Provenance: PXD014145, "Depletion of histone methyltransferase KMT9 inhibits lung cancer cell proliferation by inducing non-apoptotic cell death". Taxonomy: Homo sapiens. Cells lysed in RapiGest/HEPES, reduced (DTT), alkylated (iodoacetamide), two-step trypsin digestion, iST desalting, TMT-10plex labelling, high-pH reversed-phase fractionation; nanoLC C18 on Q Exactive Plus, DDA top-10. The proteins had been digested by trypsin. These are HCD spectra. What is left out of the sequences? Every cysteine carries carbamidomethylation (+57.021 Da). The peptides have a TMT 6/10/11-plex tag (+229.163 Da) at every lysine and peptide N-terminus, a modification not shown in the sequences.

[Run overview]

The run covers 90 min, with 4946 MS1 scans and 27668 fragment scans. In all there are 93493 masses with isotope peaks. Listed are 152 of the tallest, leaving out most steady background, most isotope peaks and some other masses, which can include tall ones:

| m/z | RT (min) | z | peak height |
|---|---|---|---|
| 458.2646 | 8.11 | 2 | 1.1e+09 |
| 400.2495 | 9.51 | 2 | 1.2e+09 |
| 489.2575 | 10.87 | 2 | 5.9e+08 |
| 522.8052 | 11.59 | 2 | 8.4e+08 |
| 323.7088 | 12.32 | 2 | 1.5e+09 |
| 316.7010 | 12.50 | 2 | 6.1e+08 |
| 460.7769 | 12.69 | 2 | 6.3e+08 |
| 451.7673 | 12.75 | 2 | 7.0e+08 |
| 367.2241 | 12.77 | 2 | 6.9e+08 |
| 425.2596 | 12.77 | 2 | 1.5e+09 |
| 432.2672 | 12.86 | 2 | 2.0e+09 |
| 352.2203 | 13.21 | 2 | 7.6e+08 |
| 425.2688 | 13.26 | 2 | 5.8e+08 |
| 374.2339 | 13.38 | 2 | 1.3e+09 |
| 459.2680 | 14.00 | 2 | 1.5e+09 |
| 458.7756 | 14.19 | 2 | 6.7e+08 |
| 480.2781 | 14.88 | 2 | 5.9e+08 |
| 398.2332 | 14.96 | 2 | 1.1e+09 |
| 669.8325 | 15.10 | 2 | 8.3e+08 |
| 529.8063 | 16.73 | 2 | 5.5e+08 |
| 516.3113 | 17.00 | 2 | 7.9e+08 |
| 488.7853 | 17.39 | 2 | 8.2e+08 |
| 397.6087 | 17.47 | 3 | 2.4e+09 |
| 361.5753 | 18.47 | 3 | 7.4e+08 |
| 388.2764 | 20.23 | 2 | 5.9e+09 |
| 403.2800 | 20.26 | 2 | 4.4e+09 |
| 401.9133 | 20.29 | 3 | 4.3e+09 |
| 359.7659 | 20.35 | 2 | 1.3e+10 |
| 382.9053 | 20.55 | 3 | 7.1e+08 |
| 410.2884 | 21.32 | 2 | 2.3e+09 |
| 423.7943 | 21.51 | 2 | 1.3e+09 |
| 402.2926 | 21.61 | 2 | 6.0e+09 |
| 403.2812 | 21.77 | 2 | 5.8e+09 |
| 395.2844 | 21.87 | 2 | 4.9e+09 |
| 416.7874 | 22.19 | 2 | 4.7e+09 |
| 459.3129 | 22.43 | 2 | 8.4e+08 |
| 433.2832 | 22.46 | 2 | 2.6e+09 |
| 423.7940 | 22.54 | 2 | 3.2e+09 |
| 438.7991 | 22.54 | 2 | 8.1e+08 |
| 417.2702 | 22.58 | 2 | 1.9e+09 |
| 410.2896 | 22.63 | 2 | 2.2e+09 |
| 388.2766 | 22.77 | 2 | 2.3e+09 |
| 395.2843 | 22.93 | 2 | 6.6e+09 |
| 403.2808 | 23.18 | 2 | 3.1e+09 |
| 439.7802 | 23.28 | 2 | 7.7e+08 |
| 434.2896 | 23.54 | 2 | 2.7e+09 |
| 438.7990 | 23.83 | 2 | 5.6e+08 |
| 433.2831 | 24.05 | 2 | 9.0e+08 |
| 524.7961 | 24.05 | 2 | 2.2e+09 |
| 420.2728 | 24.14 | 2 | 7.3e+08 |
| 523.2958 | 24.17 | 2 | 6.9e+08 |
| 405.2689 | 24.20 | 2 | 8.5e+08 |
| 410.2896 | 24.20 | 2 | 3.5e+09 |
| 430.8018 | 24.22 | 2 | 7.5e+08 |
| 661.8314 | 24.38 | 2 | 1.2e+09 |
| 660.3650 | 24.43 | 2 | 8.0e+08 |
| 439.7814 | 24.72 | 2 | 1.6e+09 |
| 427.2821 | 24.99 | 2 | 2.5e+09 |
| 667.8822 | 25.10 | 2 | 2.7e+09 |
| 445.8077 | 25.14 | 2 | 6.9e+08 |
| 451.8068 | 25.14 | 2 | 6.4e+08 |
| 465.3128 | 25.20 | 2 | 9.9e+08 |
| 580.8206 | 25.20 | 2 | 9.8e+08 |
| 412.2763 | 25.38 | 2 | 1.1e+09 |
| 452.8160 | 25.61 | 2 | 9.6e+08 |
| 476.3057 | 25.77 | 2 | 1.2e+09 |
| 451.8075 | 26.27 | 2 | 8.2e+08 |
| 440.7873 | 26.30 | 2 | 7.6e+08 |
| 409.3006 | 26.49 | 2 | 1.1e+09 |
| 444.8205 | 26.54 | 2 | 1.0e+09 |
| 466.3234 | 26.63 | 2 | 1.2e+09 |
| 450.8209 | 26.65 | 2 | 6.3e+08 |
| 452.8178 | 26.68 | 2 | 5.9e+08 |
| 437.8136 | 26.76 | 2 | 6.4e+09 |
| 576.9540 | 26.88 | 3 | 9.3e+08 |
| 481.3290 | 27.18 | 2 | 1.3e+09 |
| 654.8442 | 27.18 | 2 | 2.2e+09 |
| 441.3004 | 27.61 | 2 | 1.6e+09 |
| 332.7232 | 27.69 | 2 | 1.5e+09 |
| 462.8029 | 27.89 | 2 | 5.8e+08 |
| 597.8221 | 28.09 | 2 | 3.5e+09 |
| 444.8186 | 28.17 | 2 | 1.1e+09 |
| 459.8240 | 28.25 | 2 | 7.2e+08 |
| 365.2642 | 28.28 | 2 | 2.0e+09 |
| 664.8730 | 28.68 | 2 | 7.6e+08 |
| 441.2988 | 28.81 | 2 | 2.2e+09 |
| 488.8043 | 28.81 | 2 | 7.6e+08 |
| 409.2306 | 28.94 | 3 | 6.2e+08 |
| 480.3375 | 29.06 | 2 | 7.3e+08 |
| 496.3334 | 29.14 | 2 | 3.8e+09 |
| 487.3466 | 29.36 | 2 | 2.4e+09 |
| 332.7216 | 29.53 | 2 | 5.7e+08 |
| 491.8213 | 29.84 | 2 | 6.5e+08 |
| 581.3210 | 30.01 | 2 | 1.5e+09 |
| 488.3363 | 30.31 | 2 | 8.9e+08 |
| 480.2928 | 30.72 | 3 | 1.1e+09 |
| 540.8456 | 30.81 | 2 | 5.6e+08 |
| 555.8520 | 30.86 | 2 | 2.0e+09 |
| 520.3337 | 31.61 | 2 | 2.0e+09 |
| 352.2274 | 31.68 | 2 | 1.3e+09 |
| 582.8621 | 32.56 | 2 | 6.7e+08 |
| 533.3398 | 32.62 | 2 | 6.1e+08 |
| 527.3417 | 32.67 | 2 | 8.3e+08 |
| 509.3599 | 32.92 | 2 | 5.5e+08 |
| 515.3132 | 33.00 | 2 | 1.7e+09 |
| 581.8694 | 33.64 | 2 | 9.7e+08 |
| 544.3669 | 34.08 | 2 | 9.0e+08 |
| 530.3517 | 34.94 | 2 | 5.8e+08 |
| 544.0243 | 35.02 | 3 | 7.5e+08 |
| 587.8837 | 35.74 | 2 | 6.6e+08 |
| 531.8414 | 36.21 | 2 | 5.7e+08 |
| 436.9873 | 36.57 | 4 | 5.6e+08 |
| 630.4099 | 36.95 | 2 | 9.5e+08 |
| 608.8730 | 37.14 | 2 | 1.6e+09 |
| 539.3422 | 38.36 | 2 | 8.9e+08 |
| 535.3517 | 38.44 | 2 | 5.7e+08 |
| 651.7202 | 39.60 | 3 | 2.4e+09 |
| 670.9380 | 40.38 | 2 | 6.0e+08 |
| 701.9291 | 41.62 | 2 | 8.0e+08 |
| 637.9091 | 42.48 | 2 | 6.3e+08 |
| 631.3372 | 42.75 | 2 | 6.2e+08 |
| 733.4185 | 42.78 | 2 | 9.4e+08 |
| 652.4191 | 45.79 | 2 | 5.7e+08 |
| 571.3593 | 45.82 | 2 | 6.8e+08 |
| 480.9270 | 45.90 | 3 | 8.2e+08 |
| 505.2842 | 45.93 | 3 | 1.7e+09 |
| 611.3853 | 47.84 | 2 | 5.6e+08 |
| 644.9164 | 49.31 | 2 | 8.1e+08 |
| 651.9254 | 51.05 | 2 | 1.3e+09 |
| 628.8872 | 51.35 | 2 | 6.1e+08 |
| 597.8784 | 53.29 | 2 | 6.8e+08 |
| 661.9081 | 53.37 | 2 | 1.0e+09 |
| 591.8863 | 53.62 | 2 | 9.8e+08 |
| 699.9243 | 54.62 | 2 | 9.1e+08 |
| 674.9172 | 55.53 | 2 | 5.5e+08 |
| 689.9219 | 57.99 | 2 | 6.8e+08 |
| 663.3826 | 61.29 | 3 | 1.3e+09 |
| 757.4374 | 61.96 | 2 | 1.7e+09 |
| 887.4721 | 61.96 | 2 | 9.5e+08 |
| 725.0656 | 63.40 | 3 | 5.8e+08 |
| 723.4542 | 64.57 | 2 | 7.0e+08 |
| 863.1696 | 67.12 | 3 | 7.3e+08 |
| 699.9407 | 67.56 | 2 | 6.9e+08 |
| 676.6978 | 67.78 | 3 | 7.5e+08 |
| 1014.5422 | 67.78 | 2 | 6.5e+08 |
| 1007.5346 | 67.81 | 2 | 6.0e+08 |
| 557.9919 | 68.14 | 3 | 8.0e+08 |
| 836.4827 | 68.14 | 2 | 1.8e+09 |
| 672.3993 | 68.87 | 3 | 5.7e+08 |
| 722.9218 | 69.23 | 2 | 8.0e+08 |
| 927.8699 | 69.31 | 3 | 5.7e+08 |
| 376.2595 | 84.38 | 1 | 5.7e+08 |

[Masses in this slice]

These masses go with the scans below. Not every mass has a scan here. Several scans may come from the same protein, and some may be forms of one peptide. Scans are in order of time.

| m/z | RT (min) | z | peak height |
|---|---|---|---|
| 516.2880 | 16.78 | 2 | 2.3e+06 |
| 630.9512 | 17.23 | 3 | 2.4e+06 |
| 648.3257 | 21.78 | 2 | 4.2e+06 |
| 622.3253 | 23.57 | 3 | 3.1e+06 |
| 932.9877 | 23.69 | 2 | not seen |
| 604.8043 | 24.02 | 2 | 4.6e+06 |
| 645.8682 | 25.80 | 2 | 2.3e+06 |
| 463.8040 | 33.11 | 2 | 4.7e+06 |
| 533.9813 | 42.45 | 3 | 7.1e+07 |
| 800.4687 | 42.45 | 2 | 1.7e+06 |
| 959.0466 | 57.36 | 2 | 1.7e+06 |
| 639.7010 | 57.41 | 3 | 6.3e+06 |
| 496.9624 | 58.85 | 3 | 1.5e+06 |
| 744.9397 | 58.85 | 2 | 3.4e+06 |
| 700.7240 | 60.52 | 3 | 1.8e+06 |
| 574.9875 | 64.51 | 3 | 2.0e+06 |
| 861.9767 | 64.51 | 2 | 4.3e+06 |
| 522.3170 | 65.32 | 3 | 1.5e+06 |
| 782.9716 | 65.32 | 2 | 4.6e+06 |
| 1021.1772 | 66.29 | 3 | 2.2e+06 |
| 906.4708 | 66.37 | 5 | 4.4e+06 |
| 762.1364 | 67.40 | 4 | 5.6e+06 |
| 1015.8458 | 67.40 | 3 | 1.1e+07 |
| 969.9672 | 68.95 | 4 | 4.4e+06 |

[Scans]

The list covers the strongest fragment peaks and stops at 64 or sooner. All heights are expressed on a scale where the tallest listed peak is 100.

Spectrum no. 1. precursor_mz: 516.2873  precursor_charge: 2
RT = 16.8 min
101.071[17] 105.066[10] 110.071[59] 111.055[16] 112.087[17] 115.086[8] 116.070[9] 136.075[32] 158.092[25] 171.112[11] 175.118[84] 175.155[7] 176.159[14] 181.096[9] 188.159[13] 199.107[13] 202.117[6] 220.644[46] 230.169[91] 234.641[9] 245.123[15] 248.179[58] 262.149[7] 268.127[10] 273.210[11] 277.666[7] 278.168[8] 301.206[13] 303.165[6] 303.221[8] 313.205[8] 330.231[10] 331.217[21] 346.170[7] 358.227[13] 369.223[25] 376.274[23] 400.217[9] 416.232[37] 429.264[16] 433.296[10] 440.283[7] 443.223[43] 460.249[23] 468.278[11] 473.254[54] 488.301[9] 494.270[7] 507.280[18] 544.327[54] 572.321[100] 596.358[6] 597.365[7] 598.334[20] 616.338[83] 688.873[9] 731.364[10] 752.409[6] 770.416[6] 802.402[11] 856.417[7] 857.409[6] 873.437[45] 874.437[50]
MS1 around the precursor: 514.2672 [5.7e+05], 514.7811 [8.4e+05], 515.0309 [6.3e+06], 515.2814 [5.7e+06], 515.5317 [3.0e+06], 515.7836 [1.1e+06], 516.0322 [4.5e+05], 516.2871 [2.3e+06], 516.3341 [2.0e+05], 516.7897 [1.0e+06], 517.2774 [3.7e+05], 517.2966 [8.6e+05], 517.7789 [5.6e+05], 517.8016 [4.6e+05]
Fragment annotation:
y1 +R	175.118
y2 +S	262.149
y4 +PT	460.249
y6 +GV	616.338
y7 +N[Deamidated]	731.364
b1 +A	301.206
b2 +N[Deamidated]	416.232
b3 +G	473.254
b4 +V	572.321
b6 +PT	770.416
y1-NH3	158.092
y2-NH3	245.123
y3-NH3	346.170
y4-NH3	443.223
b6-H2O	752.409
a1	273.210
a4	544.327
precursor-H2O^2+	507.280
imm(R-NH3)	112.087
cleaved tag	230.169
Best hit: AN[Deamidated]GVPTSR - 0.99
From: Solute carrier family 15 member 4 (SLC15A4, Q8N697)

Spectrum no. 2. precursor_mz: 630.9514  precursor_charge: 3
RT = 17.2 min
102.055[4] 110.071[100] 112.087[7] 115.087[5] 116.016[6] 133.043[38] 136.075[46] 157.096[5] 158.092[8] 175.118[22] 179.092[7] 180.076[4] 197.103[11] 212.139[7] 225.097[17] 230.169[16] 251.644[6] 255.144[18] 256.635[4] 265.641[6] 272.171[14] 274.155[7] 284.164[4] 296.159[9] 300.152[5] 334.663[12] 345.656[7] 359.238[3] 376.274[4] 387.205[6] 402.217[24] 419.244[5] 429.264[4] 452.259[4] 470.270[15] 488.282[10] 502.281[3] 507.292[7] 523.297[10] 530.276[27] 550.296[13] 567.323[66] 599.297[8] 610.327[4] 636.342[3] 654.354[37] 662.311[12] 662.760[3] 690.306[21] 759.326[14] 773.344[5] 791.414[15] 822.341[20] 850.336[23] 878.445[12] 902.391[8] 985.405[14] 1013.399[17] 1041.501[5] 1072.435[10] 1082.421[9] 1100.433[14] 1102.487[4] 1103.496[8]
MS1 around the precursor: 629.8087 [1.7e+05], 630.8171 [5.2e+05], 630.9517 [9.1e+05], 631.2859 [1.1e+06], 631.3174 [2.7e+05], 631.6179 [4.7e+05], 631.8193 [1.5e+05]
Fragment annotation:
y1 +R	175.118
y2 +P	272.171
y4 +PT	470.270
y5 +P	567.323
y5^2+	284.164
y6 +S	654.354
y7 +H	791.414
y8 +S	878.445
y9 +Y	1041.501
b2 +GD	402.217
b3 +Q	530.276
b4 +C	690.306
b5 +C	850.336
b6 +Y	1013.399
b7 +S	1100.433
b9^2+ +HS	662.760
y1-NH3	158.092
y2-NH3	255.144
y4-H2O	452.259
y5-NH3	550.296
y6-H2O	636.342
y7-H2O^2+	387.205
b7-H2O	1082.421
a3	502.281
a4	662.311
a5	822.341
a6	985.405
a7	1072.435
int SH-CO	197.103
int SH	225.097
int PPT	296.159
imm(H)	110.071
imm(R-NH3)	112.087
imm(C(cam))	133.043
imm(Y)	136.075
cleaved tag	230.169
Best hit: GDQCCYSHSPPTPR - 0.99
From: tRNA (guanine(26)-N(2))-dimethyltransferase (TRMT1, Q9NXH9)

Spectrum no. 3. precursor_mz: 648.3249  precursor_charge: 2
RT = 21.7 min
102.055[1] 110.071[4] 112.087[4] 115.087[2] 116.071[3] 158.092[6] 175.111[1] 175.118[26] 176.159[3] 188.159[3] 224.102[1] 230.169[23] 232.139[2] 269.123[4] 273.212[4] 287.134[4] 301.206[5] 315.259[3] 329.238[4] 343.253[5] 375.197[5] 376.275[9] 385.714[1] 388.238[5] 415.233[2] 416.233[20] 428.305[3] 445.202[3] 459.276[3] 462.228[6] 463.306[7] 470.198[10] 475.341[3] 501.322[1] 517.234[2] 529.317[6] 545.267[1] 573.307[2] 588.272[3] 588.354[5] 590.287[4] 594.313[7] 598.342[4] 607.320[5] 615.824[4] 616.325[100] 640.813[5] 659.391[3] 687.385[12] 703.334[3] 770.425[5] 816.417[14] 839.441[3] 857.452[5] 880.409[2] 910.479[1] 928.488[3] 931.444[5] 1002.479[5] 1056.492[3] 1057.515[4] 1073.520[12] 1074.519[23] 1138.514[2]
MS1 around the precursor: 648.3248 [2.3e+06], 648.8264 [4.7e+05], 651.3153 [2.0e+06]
Fragment annotation:
y1 +R	175.118
y3 +AE	375.197
y4 +S	462.228
y8	880.409
b1 +A	301.206
b2 +D	416.233
b3 +L	529.317
b5 +SA	687.385
y1-NH3	158.092
y2-NH3	287.134
y4-NH3	445.202
y5-CH4SO	545.267
y7-CH4SO	703.334
y8-CH4SO	816.417
y9-CH4SO	931.444
b4-H2O	598.342
b6-CH4SO	770.425
b7-CH4SO	857.452
b8-CH4SO	928.488
a1	273.212
a2	388.238
a3	501.322
a5	659.391
precursor-CH4SO^2+	616.325
imm(E)	102.055
imm(R-NH3)	112.087
cleaved tag	230.169
Best hit: ADLSAM[Oxidation]SAER - 0.99
From: Serpin B9 (SERPINB9, P50453)

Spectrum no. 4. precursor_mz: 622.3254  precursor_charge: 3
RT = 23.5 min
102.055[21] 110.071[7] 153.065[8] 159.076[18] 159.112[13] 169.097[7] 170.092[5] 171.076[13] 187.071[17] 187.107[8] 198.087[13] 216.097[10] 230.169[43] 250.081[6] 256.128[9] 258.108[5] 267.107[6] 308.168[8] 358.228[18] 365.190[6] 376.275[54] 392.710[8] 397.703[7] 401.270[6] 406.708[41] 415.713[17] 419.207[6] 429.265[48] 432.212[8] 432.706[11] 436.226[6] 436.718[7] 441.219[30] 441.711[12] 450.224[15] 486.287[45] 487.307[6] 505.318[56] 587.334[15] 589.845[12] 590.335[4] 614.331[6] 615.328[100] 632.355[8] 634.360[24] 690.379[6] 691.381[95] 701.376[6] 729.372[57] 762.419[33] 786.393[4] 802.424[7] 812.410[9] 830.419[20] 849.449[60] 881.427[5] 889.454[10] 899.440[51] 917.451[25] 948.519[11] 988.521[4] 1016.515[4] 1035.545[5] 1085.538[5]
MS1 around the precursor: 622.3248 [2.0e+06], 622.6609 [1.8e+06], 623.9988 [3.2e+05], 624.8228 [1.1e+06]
Fragment annotation:
y1 +K	376.275
y2 +E	505.318
y3 +E	634.360
y4 +G	691.381
y5 +A	762.419
y6 +S	849.449
y7 +V	948.519
y8 +S	1035.545
b2 +GA	358.228
b3 +A	429.265
b4 +G	486.287
b5 +E	615.328
b6 +N	729.372
b7 +T	830.419
b8 +S	917.451
b9 +V	1016.515
y2-H2O	487.307
b7-H2O	812.410
b8-H2O	899.440
b10-H2O	1085.538
a3	401.270
a5	587.334
a6	701.376
a7	802.424
a8	889.454
a9	988.521
int SA	159.076
int SV-CO	159.112
int SV-H2O	169.097
int GE	187.071
int SV	187.107
int NT-H2O	198.087
int NT	216.097
int AGE	258.108
imm(E)	102.055
cleaved tag	230.169
Best hit: GAAGENTSVSAGEEK - 0.99
From: Testis-specific Y-encoded-like protein 5 (TSPYL5, Q86VY4)

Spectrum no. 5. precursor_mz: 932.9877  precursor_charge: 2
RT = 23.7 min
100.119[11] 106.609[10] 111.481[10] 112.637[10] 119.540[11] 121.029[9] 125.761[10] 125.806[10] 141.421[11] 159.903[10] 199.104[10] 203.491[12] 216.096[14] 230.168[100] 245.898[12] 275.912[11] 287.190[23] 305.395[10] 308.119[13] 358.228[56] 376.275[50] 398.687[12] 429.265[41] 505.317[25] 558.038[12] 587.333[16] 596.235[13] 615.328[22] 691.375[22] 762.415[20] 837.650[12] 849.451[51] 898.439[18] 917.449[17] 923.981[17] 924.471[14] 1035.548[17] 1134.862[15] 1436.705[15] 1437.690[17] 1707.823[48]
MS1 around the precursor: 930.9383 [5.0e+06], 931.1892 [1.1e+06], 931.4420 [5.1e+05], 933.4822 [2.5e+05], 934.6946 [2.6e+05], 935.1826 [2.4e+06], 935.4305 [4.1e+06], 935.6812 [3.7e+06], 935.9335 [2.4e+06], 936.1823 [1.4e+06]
The same neutral mass as scan 4, at another charge and at about the same time. Shared peaks include scan 4's b5, b8, y1, y2, y4, y5, y6 and y8.
Fragment annotation:
y1 +K	376.275
y2 +E	505.317
y4 +GE	691.375
y5 +A	762.415
y6 +S	849.451
y8 +SV	1035.548
y12	1436.705
b1 +G	287.190
b2 +A	358.228
b3 +A	429.265
b5 +GE	615.328
b8 +NTS	917.449
a5	587.333
precursor-H2O^2+	923.981
precursor-NH3^2+	924.471
int NT	216.096
cleaved tag	230.168
Best hit: GAAGENTSVSAGEEK - 0.99
From: Testis-specific Y-encoded-like protein 5 (TSPYL5, Q86VY4)

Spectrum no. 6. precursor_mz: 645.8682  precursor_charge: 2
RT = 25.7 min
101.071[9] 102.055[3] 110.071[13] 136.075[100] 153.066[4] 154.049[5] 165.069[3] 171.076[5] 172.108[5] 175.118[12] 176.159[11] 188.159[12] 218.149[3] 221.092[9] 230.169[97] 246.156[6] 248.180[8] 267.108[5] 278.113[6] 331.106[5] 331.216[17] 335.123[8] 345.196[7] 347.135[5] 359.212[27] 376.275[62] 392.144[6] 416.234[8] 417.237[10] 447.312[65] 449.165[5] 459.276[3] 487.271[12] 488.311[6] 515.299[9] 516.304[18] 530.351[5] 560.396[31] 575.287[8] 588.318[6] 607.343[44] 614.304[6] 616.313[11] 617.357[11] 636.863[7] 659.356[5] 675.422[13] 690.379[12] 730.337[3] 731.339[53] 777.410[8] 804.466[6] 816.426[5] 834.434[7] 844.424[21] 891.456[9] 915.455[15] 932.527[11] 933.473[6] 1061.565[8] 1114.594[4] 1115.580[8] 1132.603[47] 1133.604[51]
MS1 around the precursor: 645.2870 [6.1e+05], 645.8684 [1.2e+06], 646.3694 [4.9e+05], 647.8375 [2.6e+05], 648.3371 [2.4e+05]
Fragment annotation:
y1 +K	376.275
y2 +A	447.312
y3 +L	560.396
y4 +D	675.422
y5 +E	804.466
y6 +Q	932.527
b1 +E	359.212
b2 +Q	487.271
b3 +E	616.313
b4 +D	731.339
b5 +L	844.424
b6 +A	915.455
a1	331.216
a2	459.276
a3	588.318
a5	816.426
precursor-H2O^2+	636.863
imm(Q)	101.071
imm(E)	102.055
cleaved tag	230.169
Best hit: EQEDLAK - 0.99
From: Disheveled-associated activator of morphogenesis 2 (DAAM2, Q86T65) (or a close relative)

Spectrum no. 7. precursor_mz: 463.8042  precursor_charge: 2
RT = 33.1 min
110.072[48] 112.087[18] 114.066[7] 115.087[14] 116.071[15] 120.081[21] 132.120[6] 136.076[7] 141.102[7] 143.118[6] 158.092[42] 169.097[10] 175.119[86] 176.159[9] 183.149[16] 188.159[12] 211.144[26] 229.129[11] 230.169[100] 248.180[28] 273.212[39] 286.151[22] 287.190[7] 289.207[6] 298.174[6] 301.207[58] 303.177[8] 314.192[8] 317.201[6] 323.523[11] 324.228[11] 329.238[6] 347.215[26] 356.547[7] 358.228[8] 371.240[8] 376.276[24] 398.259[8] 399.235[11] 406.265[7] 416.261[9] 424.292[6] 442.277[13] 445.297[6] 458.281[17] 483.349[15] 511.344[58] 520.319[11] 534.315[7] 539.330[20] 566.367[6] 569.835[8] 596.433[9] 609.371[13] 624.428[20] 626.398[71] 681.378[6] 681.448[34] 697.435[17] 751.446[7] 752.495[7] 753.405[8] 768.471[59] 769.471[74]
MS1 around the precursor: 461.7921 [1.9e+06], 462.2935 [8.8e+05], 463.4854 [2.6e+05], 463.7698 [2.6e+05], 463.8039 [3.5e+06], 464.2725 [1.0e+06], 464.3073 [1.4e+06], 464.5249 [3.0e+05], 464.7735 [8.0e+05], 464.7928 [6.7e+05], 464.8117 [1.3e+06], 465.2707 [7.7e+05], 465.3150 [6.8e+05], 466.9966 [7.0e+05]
Fragment annotation:
y1 +R	175.119
y3 +GA	303.177
y4 +L	416.261
y6 +PL	626.398
b1 +A	301.207
b2 +P	398.259
b3 +L	511.344
b4 +L	624.428
b5 +G	681.448
y1-NH3	158.092
y2-NH3	229.129
y3-NH3	286.151
y4-NH3	399.235
y6-NH3	609.371
a1	273.212
a3	483.349
a4	596.433
int PLL	324.228
imm(R-NH3)	112.087
cleaved tag	230.169
Best hit: APLLGAR - 0.99
From: Solute carrier family 15 member 4 (SLC15A4, Q8N697)

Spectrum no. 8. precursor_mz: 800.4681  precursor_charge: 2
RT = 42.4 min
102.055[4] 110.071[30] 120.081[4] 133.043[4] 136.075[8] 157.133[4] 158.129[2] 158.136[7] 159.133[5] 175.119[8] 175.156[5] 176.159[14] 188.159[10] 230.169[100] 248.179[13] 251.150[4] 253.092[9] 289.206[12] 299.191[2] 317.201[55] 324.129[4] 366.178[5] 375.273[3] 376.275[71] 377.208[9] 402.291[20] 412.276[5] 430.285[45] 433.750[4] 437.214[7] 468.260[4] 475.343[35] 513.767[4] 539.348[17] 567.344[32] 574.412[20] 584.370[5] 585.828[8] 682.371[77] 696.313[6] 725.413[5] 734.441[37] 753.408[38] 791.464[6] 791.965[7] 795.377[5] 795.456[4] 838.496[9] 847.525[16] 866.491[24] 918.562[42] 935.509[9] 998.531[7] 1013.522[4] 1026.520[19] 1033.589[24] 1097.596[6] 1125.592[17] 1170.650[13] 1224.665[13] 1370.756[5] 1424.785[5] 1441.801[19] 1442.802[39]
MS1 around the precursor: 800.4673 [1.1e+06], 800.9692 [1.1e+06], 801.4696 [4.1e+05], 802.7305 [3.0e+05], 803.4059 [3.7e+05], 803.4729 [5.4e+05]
Fragment annotation:
y1 +K	376.275
y2 +V	475.343
y3 +V	574.412
y4 +C	734.441
y5 +L	847.525
y6 +A	918.562
y7 +D	1033.589
y8 +H	1170.650
y8^2+	585.828
b1 +S	317.201
b2 +L	430.285
b3 +H	567.344
b4 +D	682.371
b5 +A	753.408
b5^2+	377.208
b6 +L	866.491
b6^2+	433.750
b7 +C	1026.520
b7^2+	513.767
b8 +V	1125.592
b9 +V	1224.665
b2-H2O	412.276
a1	289.206
a2	402.291
a3	539.348
a5	725.413
a6	838.496
a7	998.531
a8	1097.596
precursor-H2O^2+	791.464
int LH	251.150
int HD	253.092
int HDA	324.129
int LHD	366.178
int LHDA	437.214
imm(H)	110.071
imm(C(cam))	133.043
cleaved tag	230.169
precursor-H2O^2+ 13C	791.965
Best hit: SLHDALCVVK - 0.99
From: T-complex protein 1 subunit alpha (TCP1, P17987)

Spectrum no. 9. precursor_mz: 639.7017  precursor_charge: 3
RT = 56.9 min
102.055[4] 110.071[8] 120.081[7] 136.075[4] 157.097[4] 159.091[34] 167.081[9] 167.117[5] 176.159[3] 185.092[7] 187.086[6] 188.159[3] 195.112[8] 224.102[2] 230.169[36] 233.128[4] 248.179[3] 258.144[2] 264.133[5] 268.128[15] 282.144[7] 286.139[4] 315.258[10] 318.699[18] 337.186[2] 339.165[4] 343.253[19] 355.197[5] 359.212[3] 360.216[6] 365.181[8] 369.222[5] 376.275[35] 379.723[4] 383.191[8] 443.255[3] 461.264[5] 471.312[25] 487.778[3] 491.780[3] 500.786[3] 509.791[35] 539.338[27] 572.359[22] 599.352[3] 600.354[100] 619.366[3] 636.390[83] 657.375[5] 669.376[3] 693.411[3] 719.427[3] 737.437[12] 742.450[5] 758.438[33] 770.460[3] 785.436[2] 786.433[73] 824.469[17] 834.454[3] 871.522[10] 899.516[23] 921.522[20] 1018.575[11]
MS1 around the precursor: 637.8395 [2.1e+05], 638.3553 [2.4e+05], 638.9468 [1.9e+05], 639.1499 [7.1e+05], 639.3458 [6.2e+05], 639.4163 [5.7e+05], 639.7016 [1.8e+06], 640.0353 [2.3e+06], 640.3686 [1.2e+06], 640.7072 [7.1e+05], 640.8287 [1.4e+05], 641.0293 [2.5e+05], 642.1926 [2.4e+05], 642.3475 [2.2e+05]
Fragment annotation:
y1 +K	376.275
y2 +Y	539.338
y3 +P	636.390
y3^2+	318.699
y4 +T	737.437
y4^2+	369.222
y5 +S	824.469
y6 +P	921.522
y6^2+	461.264
y7 +P	1018.575
y7^2+	509.791
b1 +I	343.253
b2 +Q	471.312
b3 +E	600.354
b4 +W	786.433
b5 +I	899.516
y3-NH3	619.366
y4-H2O	719.427
y4-H2O^2+	360.216
y7-H2O^2+	500.786
a1	315.258
a3	572.359
a4	758.438
a5	871.522
int PS-CO	157.097
int PS-H2O	167.081
int PP-CO	167.117
int PS	185.092
int PP	195.112
int PPS-H2O	264.133
int PST-H2O	268.128
int PPS	282.144
int PST	286.139
int PPST	383.191
imm(E)	102.055
imm(Y)	136.075
imm(W)	159.091
cleaved tag	230.169
Best hit: IQEWIPPSTPYK - 0.99
From: NADH dehydrogenase [ubiquinone] 1 alpha subcomplex subunit 12 (NDUFA12, Q9UI09)

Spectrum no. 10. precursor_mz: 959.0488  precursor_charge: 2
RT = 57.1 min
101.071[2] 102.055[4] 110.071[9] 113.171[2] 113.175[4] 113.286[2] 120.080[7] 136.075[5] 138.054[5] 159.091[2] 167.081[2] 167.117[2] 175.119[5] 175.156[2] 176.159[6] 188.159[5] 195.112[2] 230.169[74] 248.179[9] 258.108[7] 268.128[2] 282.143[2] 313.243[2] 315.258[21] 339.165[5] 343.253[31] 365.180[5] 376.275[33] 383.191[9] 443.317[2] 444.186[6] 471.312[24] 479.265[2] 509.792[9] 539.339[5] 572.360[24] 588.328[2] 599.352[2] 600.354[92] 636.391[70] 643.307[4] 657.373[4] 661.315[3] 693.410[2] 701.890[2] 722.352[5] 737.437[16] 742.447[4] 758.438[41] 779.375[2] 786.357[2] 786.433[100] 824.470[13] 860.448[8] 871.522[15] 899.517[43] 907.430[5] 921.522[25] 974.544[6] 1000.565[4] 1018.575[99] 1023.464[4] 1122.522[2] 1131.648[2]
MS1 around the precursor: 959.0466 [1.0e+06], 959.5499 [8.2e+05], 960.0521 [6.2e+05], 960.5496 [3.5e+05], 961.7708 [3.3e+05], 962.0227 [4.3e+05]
The same neutral mass as scan 9, in a different charge state and at about the same time. Shared peaks include scan 9's y1, y2, y3, y4, y5, y6, y7 and y7^2+.
Fragment annotation:
y1 +K	376.275
y2 +Y	539.339
y3 +P	636.391
y4 +T	737.437
y5 +S	824.470
y6 +P	921.522
y7 +P	1018.575
y7^2+	509.792
y8 +I	1131.648
b1 +I	343.253
b2 +Q	471.312
b3 +E	600.354
b4 +W	786.433
b5 +I	899.517
y7-H2O	1000.565
a1	315.258
a2	443.317
a3	572.360
a4	758.438
a5	871.522
int PP-CO	167.117
int PP	195.112
int QE	258.108
int PPS	282.143
int PPST	383.191
int QEW	444.186
int PPSTPY	643.307
imm(Q)	101.071
imm(E)	102.055
imm(Y)	136.075
imm(W)	159.091
cleaved tag	230.169
Best hit: IQEWIPPSTPYK - 0.99
From: NADH dehydrogenase [ubiquinone] 1 alpha subcomplex subunit 12 (NDUFA12, Q9UI09)

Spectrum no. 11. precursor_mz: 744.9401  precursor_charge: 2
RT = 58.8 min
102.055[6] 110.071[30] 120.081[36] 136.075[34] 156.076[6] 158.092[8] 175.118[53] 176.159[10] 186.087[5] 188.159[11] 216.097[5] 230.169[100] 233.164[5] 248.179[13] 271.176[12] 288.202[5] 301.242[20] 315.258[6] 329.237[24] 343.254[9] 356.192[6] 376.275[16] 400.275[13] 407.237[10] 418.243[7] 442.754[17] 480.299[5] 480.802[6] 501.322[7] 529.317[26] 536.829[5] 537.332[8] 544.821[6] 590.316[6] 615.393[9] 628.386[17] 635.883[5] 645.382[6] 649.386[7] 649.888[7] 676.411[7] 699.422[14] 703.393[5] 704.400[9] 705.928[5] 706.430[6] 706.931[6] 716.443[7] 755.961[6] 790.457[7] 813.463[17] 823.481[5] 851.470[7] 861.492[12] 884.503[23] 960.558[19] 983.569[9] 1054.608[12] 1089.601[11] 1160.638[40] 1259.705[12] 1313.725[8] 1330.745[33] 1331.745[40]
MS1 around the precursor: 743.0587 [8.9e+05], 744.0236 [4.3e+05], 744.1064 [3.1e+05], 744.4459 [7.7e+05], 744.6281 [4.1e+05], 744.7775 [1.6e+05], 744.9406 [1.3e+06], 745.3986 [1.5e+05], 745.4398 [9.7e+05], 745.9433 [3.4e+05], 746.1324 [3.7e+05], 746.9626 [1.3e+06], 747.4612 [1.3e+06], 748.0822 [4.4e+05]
Fragment annotation:
y1 +R	175.118
y2 +I	288.202
y6	676.411
y7 +N	790.457
y8 +A	861.492
y9 +V	960.558
y10 +E	1089.601
y11 +A	1160.638
b1 +V	329.237
b2 +A	400.275
b3 +E	529.317
b4 +V	628.386
b5 +A	699.422
b6 +N	813.463
b7 +A	884.503
b8 +V	983.569
b9 +A	1054.608
y1-NH3	158.092
y2-NH3	271.176
y3-NH3	418.243
a1	301.242
a3	501.322
int AN	186.087
int VANA	356.192
imm(E)	102.055
imm(F)	120.081
cleaved tag	230.169
Best hit: VAEVANAVAFIR - 0.99
From: ATP-binding cassette sub-family B member 10, mitochondrial (ABCB10, Q9NRK6)

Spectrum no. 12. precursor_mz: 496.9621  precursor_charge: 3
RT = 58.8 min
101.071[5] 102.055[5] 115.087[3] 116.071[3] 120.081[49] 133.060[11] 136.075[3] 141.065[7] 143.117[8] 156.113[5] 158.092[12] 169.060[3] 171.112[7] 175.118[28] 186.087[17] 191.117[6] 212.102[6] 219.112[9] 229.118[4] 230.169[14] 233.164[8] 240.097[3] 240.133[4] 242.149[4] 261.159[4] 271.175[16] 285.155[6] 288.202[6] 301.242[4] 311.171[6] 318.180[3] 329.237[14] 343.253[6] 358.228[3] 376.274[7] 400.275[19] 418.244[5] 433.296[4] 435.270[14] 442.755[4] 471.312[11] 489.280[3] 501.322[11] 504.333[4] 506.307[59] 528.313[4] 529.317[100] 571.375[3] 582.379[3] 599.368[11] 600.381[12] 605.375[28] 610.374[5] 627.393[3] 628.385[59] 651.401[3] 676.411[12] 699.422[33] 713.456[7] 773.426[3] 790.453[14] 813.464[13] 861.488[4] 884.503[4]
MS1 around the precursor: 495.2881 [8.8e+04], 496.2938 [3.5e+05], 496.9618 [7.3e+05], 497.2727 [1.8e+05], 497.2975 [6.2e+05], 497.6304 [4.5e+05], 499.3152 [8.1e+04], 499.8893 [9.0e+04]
The same neutral mass as scan 11, at another charge and at about the same time. Recurring here: that scan's b5, b6, b7, y1, y2, y6, y7 and y8.
Fragment annotation:
y1 +R	175.118
y2 +I	288.202
y3 +F	435.270
y4 +A	506.307
y5 +V	605.375
y6 +A	676.411
y7 +N	790.453
y8 +A	861.488
b1 +V	329.237
b2 +A	400.275
b3 +E	529.317
b4 +V	628.385
b5 +A	699.422
b6 +N	813.464
b7 +A	884.503
y1-NH3	158.092
y2-NH3	271.175
y3-NH3	418.244
y4-NH3	489.280
y7-NH3	773.426
b4-H2O	610.374
a1	301.242
a3	501.322
int VA-CO	143.117
int VA	171.112
int AN	186.087
int AF-CO	191.117
int AF	219.112
int EV	229.118
int FI-CO	233.164
int AVA	242.149
int FI	261.159
int VAN	285.155
int VAF	318.180
imm(E)	102.055
imm(F)	120.081
cleaved tag	230.169
Best hit: VAEVANAVAFIR - 0.99
From: ATP-binding cassette sub-family B member 10, mitochondrial (ABCB10, Q9NRK6)

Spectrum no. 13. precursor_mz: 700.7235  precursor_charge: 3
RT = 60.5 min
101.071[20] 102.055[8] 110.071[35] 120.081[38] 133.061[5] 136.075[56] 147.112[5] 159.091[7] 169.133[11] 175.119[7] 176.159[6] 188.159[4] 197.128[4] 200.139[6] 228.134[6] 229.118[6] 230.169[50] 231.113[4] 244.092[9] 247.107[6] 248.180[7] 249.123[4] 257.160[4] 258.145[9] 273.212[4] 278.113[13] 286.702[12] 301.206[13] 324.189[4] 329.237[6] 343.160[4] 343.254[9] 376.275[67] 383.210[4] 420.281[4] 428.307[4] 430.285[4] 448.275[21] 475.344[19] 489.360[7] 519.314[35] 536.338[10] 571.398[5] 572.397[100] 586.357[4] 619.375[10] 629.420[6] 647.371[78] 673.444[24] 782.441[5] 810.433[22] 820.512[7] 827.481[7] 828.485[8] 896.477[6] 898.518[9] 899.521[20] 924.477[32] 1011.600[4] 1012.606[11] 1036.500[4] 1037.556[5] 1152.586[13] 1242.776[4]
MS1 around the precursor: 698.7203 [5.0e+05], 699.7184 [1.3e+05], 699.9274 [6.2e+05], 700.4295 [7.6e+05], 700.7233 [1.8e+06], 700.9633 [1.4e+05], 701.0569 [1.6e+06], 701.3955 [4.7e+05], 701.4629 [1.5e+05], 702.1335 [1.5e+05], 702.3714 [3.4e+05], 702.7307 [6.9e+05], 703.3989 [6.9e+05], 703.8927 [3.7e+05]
Fragment annotation:
y1 +K	376.275
y2 +V	475.344
y3 +P	572.397
y3^2+	286.702
y4 +T	673.444
y5 +F	820.512
b1 +A	301.206
b2 +F	448.275
b3 +A	519.314
b4 +Q	647.371
b5 +Y	810.433
b6 +N	924.477
b7 +L	1037.556
b8 +D	1152.586
a1	273.212
a2	420.281
a4	619.375
a5	782.441
a6	896.477
int PV-CO	169.133
int PV	197.128
int NL-CO	200.139
int NL	228.134
int LD	229.118
int FT-H2O	231.113
int DQ	244.092
int FT	249.123
int YN	278.113
int NLD	343.160
imm(Q)	101.071
imm(F)	120.081
imm(Y)	136.075
cleaved tag	230.169
Best hit: AFAQYNLDQFTPVK - 0.99
From: F-actin-capping protein subunit alpha-2 (CAPZA2, P47755)

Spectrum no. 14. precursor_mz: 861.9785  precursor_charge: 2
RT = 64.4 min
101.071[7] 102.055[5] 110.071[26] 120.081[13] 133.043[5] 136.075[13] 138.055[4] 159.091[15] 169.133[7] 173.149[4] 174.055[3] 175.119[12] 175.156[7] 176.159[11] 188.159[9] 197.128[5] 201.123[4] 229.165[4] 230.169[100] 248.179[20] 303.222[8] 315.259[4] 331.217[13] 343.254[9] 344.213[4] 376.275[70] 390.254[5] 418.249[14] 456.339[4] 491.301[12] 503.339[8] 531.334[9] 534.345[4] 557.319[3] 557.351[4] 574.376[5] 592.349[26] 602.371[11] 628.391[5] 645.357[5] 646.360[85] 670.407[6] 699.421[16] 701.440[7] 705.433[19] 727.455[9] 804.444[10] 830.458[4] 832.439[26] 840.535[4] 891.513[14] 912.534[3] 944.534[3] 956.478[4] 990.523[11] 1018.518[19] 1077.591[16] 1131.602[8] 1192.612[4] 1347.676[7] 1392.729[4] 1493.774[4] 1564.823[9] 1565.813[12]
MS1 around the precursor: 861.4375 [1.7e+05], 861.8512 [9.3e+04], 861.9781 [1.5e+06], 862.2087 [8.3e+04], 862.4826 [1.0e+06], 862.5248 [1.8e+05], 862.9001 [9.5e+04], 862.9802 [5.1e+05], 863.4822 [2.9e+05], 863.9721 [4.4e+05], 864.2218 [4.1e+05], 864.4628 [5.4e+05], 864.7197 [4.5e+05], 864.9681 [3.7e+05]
Fragment annotation:
y1 +K	376.275
y2 +D	491.301
y3 +T	592.349
y4 +I	705.433
y5 +W	891.513
y6 +W	1077.591
y7 +D	1192.612
y9 +SL	1392.729
b1 +T	331.217
b2 +S	418.249
b3 +L	531.334
b4 +D	646.360
b5 +W	832.439
b6 +W	1018.518
b7 +I	1131.602
b9 +TD	1347.676
a1	303.222
a2	390.254
a3	503.339
a5	804.444
a6	990.523
int SL	201.123
imm(W)	159.091
cleaved tag	230.169
Best hit: TSLDWWITDK - 0.99
From: Lysosome membrane protein 2 (SCARB2, Q14108)

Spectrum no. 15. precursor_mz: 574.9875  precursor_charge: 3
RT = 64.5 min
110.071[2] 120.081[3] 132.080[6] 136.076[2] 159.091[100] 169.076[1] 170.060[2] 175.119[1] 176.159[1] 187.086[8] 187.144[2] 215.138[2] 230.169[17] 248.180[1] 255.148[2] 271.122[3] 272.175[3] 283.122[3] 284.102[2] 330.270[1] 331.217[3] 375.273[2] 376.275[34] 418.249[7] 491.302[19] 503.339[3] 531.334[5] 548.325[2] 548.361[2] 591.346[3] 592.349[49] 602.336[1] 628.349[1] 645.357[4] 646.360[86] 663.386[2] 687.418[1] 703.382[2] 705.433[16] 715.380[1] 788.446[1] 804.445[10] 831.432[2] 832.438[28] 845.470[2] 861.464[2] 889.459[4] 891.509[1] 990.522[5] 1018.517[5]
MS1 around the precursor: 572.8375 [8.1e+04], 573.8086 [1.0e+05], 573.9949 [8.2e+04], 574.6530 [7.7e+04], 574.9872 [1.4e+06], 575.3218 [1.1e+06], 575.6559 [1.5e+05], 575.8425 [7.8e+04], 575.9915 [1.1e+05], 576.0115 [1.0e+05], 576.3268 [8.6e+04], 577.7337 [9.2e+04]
The same neutral mass as scan 14, in a different charge state and at about the same time. Recurring here: that scan's b4, b5, b6, y1, y2, y3, y4 and y5.
Fragment annotation:
y1 +K	376.275
y2 +D	491.302
y3 +T	592.349
y4 +I	705.433
y5 +W	891.509
b1 +T	331.217
b2 +S	418.249
b3 +L	531.334
b4 +D	646.360
b5 +W	832.438
b6 +W	1018.517
y4-H2O	687.418
b4-H2O	628.349
a3	503.339
a5	804.445
a6	990.522
int IT-CO	187.144
int IT	215.138
imm(W)	159.091
cleaved tag	230.169
Best hit: TSLDWWITDK - 0.99
From: Lysosome membrane protein 2 (SCARB2, Q14108)

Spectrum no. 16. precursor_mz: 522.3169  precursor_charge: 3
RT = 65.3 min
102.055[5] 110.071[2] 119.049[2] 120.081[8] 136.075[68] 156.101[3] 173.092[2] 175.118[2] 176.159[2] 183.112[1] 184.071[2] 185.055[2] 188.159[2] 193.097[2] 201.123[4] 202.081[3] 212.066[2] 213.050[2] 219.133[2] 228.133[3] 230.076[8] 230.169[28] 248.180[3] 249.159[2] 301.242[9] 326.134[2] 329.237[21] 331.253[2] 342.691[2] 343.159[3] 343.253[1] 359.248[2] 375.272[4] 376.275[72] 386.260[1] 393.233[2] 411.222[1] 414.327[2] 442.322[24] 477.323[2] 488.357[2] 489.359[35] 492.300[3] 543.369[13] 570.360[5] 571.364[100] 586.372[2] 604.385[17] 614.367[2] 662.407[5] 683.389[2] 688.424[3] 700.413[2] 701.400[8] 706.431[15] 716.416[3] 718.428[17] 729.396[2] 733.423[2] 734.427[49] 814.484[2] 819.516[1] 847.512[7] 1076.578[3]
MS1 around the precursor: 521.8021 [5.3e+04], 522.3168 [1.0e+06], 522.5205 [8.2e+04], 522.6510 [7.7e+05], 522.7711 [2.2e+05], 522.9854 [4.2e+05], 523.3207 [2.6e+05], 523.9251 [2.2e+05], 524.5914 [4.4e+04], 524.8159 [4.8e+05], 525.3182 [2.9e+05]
Fragment annotation:
y1 +K	376.275
y2 +L	489.359
y3 +D	604.385
y4 +N	718.428
b1 +V	329.237
b2 +L	442.322
b3 +E	571.364
b4 +Y	734.427
b5 +L	847.512
b7 +ND	1076.578
y1-NH3	359.248
y3-H2O	586.372
y4-H2O	700.413
y4-NH3	701.400
y5-NH3	814.484
b4-H2O	716.416
a1	301.242
a2	414.327
a3	543.369
a4	706.431
a5	819.516
int ND-CO	202.081
int LN	228.133
int ND	230.076
int LND	343.159
imm(E)	102.055
imm(Y)	136.075
cleaved tag	230.169
Best hit: VLEYLNDLK - 0.99
From: Multiple inositol polyphosphate phosphatase 1 (MINPP1, Q9UNW1)

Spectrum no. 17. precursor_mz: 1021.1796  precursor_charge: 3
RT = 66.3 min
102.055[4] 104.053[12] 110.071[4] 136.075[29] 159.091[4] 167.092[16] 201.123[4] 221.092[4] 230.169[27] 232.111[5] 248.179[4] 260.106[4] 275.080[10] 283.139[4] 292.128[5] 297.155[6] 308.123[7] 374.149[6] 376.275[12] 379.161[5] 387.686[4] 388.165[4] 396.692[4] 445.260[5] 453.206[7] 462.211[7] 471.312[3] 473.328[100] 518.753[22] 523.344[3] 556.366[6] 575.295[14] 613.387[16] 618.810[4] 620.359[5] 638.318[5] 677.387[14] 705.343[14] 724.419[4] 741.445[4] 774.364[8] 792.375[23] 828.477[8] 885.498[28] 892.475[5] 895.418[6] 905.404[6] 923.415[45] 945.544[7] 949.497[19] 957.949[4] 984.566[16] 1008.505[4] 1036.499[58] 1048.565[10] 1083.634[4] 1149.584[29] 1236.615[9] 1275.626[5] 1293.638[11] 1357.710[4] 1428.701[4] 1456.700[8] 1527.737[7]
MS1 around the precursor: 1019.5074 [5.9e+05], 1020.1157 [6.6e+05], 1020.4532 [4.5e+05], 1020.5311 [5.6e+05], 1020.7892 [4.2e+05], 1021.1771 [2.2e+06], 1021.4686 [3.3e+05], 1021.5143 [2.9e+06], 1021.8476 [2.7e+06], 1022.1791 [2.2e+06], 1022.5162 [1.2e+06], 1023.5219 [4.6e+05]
Fragment annotation:
y1 +K	376.275
y2 +P	473.328
y3 +M[Oxidation]	620.359
y4 +G	677.387
y6 +SQ	892.475
y7 +G	949.497
y8 +V	1048.565
b2 +SQ	445.260
b4 +ME	705.343
b5 +S	792.375
b6 +M	923.415
b7 +L	1036.499
b8 +I	1149.584
b9 +S	1236.615
b10 +G	1293.638
b11 +Y	1456.700
b12 +A	1527.737
y3-CH4SO	556.366
y4-CH4SO	613.387
y5-CH4SO	741.445
y6-CH4SO	828.477
y7-CH4SO	885.498
y8-CH4SO	984.566
y9-CH4SO	1083.634
y11-CH4SO	1357.710
b5-H2O	774.364
b6-H2O	905.404
b10-H2O	1275.626
a6	895.418
a7	1008.505
a11	1428.701
int IS	201.123
int GY	221.092
int QM-CO	232.111
int QM	260.106
int NC	275.080
int GYA	292.128
int SGY	308.123
int NCV	374.149
int SGYA	379.161
int LNC	388.165
imm(E)	102.055
imm(M)	104.053
imm(Y)	136.075
cleaved tag	230.169
Best hit: SQMESMLISGYALNCVVGSQGM[Oxidation]PK - 0.99
From: T-complex protein 1 subunit alpha (TCP1, P17987)

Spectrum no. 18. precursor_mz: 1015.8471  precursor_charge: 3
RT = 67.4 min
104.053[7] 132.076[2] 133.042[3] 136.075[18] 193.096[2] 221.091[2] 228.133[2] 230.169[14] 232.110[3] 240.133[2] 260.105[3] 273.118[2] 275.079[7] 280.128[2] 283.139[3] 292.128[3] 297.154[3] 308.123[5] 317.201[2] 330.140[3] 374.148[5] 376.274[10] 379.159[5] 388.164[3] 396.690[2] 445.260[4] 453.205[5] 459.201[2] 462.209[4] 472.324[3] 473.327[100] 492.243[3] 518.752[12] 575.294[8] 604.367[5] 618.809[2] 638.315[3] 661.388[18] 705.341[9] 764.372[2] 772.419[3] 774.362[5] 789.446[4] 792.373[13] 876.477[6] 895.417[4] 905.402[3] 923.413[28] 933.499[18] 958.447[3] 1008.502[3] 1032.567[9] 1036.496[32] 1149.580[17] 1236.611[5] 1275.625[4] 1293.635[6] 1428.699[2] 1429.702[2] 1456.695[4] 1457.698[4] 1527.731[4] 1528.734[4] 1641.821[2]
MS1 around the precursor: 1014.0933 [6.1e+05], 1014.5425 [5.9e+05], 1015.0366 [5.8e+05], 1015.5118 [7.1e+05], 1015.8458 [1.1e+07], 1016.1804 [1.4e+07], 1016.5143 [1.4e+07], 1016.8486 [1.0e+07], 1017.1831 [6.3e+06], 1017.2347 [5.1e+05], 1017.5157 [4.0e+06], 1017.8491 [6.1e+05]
Against scan 17, the neutral mass is about 16.00 Da lighter. Shared peaks include that scan's b7, b8, b9, b10, b11, b12, y1 and y2. Moved by the same mass: that scan's y3 to 604.367, y4 to 661.388, y6 to 876.477, y7 to 933.499, y8 to 1032.567.
Fragment annotation:
y1 +K	376.274
y2 +P	473.327
y3 +M	604.367
y4 +G	661.388
y5 +Q	789.446
y6 +S	876.477
y7 +G	933.499
y8 +V	1032.567
b1 +S	317.201
b2 +Q	445.260
b4 +ME	705.341
b5 +S	792.373
b6 +M	923.413
b7 +L	1036.496
b8 +I	1149.580
b9 +S	1236.611
b10 +G	1293.635
b11 +Y	1456.695
b12 +A	1527.731
y5-NH3	772.419
b5-H2O	774.362
b6-H2O	905.402
b10-H2O	1275.625
a6	895.417
a7	1008.502
a11	1428.699
int GY-CO	193.096
int GY	221.091
int LN	228.133
int QM-CO	232.110
int QM	260.105
int GSQ	273.118
int NC	275.079
int GYA	292.128
int SGY	308.123
int GSQG	330.140
int NCV	374.148
int SGYA	379.159
int LNC	388.164
int ALNC	459.201
imm(M)	104.053
imm(C(cam))	133.042
imm(Y)	136.075
cleaved tag	230.169
a11 13C	1429.702
b11 13C	1457.698
b12 13C	1528.734
Best hit: SQMESMLISGYALNCVVGSQGMPK - 0.99
From: T-complex protein 1 subunit alpha (TCP1, P17987)

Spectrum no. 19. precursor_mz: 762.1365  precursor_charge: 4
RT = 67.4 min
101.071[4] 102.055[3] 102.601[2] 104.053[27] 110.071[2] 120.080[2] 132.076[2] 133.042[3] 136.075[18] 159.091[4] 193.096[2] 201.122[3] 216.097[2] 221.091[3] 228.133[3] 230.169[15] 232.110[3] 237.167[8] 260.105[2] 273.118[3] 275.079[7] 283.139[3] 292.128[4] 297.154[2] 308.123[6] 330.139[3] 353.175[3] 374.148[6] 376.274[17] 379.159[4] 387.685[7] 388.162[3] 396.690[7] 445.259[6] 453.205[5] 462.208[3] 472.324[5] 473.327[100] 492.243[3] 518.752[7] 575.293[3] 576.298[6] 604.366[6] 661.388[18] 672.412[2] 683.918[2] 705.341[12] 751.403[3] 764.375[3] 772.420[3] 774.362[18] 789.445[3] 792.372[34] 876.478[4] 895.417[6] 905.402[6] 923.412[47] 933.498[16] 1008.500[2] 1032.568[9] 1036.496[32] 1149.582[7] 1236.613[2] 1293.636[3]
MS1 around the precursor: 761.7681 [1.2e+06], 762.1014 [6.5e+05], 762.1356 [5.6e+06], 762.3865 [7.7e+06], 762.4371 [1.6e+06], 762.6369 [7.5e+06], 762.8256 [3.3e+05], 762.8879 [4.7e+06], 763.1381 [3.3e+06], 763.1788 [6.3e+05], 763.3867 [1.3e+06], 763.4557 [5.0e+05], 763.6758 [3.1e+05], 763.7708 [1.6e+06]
Same neutral mass as scan 18, at another charge and at about the same time. Recurring here: scan 18's y1, y2, y3, y4, y5, y6, y7 and y8.
Fragment annotation:
y1 +K	376.274
y2 +P	473.327
y2^2+	237.167
y3 +M	604.366
y4 +G	661.388
y5 +Q	789.445
y6 +S	876.478
y7 +G	933.498
y8 +V	1032.568
b2 +SQ	445.259
b3 +M	576.298
b4 +E	705.341
b5 +S	792.372
b6 +M	923.412
b7 +L	1036.496
b8 +I	1149.582
b9 +S	1236.613
b10 +G	1293.636
y5-NH3	772.420
b5-H2O	774.362
b6-H2O	905.402
a5	764.375
a6	895.417
a7	1008.500
int GY-CO	193.096
int IS	201.122
int SQ	216.097
int GY	221.091
int LN	228.133
int QM-CO	232.110
int QM	260.105
int GSQ	273.118
int NC	275.079
int GYA	292.128
int SGY	308.123
int GSQG	330.139
int NCV	374.148
int SGYA	379.159
int LNC	388.162
imm(Q)	101.071
imm(E)	102.055
imm(M)	104.053
imm(C(cam))	133.042
imm(Y)	136.075
cleaved tag	230.169
Best hit: SQMESMLISGYALNCVVGSQGMPK - 0.99
From: T-complex protein 1 subunit alpha (TCP1, P17987)

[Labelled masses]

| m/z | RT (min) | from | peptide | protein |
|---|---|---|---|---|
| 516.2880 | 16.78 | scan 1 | AN[Deamidated]GVPTSR | SLC15A4 |
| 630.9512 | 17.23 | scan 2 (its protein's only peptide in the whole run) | GDQCCYSHSPPTPR | TRMT1 (rests on one peptide) |
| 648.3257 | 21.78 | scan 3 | ADLSAM[Oxidation]SAER | SERPINB9 |
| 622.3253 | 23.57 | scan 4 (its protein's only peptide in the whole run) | GAAGENTSVSAGEEK | TSPYL5 (rests on one peptide) |
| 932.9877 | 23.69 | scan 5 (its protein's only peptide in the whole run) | GAAGENTSVSAGEEK | TSPYL5 (rests on one peptide) |
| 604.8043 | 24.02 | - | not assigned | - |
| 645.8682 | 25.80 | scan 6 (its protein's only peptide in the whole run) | EQEDLAK | DAAM2 (or a close relative) (rests on one peptide) |
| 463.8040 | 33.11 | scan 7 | APLLGAR | SLC15A4 |
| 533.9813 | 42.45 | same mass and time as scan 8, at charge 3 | SLHDALCVVK | TCP1 |
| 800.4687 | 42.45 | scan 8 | SLHDALCVVK | TCP1 |
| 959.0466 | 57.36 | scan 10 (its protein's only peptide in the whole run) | IQEWIPPSTPYK | NDUFA12 (rests on one peptide) |
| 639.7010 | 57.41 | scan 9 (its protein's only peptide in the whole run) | IQEWIPPSTPYK | NDUFA12 (rests on one peptide) |
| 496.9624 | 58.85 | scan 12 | VAEVANAVAFIR | ABCB10 |
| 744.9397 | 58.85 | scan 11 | VAEVANAVAFIR | ABCB10 |
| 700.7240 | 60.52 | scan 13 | AFAQYNLDQFTPVK | CAPZA2 |
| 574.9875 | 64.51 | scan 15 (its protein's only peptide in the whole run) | TSLDWWITDK | SCARB2 (rests on one peptide) |
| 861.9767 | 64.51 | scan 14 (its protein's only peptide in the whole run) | TSLDWWITDK | SCARB2 (rests on one peptide) |
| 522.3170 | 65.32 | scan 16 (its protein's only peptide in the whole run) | VLEYLNDLK | MINPP1 (rests on one peptide) |
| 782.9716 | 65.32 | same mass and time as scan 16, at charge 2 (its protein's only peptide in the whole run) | VLEYLNDLK | MINPP1 (rests on one peptide) |
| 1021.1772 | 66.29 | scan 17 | SQMESMLISGYALNCVVGSQGM[Oxidation]PK | TCP1 |
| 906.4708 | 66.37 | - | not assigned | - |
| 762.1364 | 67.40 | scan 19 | SQMESMLISGYALNCVVGSQGMPK | TCP1 |
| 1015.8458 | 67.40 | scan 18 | SQMESMLISGYALNCVVGSQGMPK | TCP1 |
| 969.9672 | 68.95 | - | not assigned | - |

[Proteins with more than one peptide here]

- Scans 1 and 7: 2 peptides of Solute carrier family 15 member 4 (SLC15A4, Q8N697). These scans cover residues 12-18 and 568-575 of its 577 residues.
- Scans 8, 17, 18 and 19: 2 peptides of T-complex protein 1 subunit alpha (TCP1, P17987). These scans cover residues 204-227 and 391-400 of its 556 residues.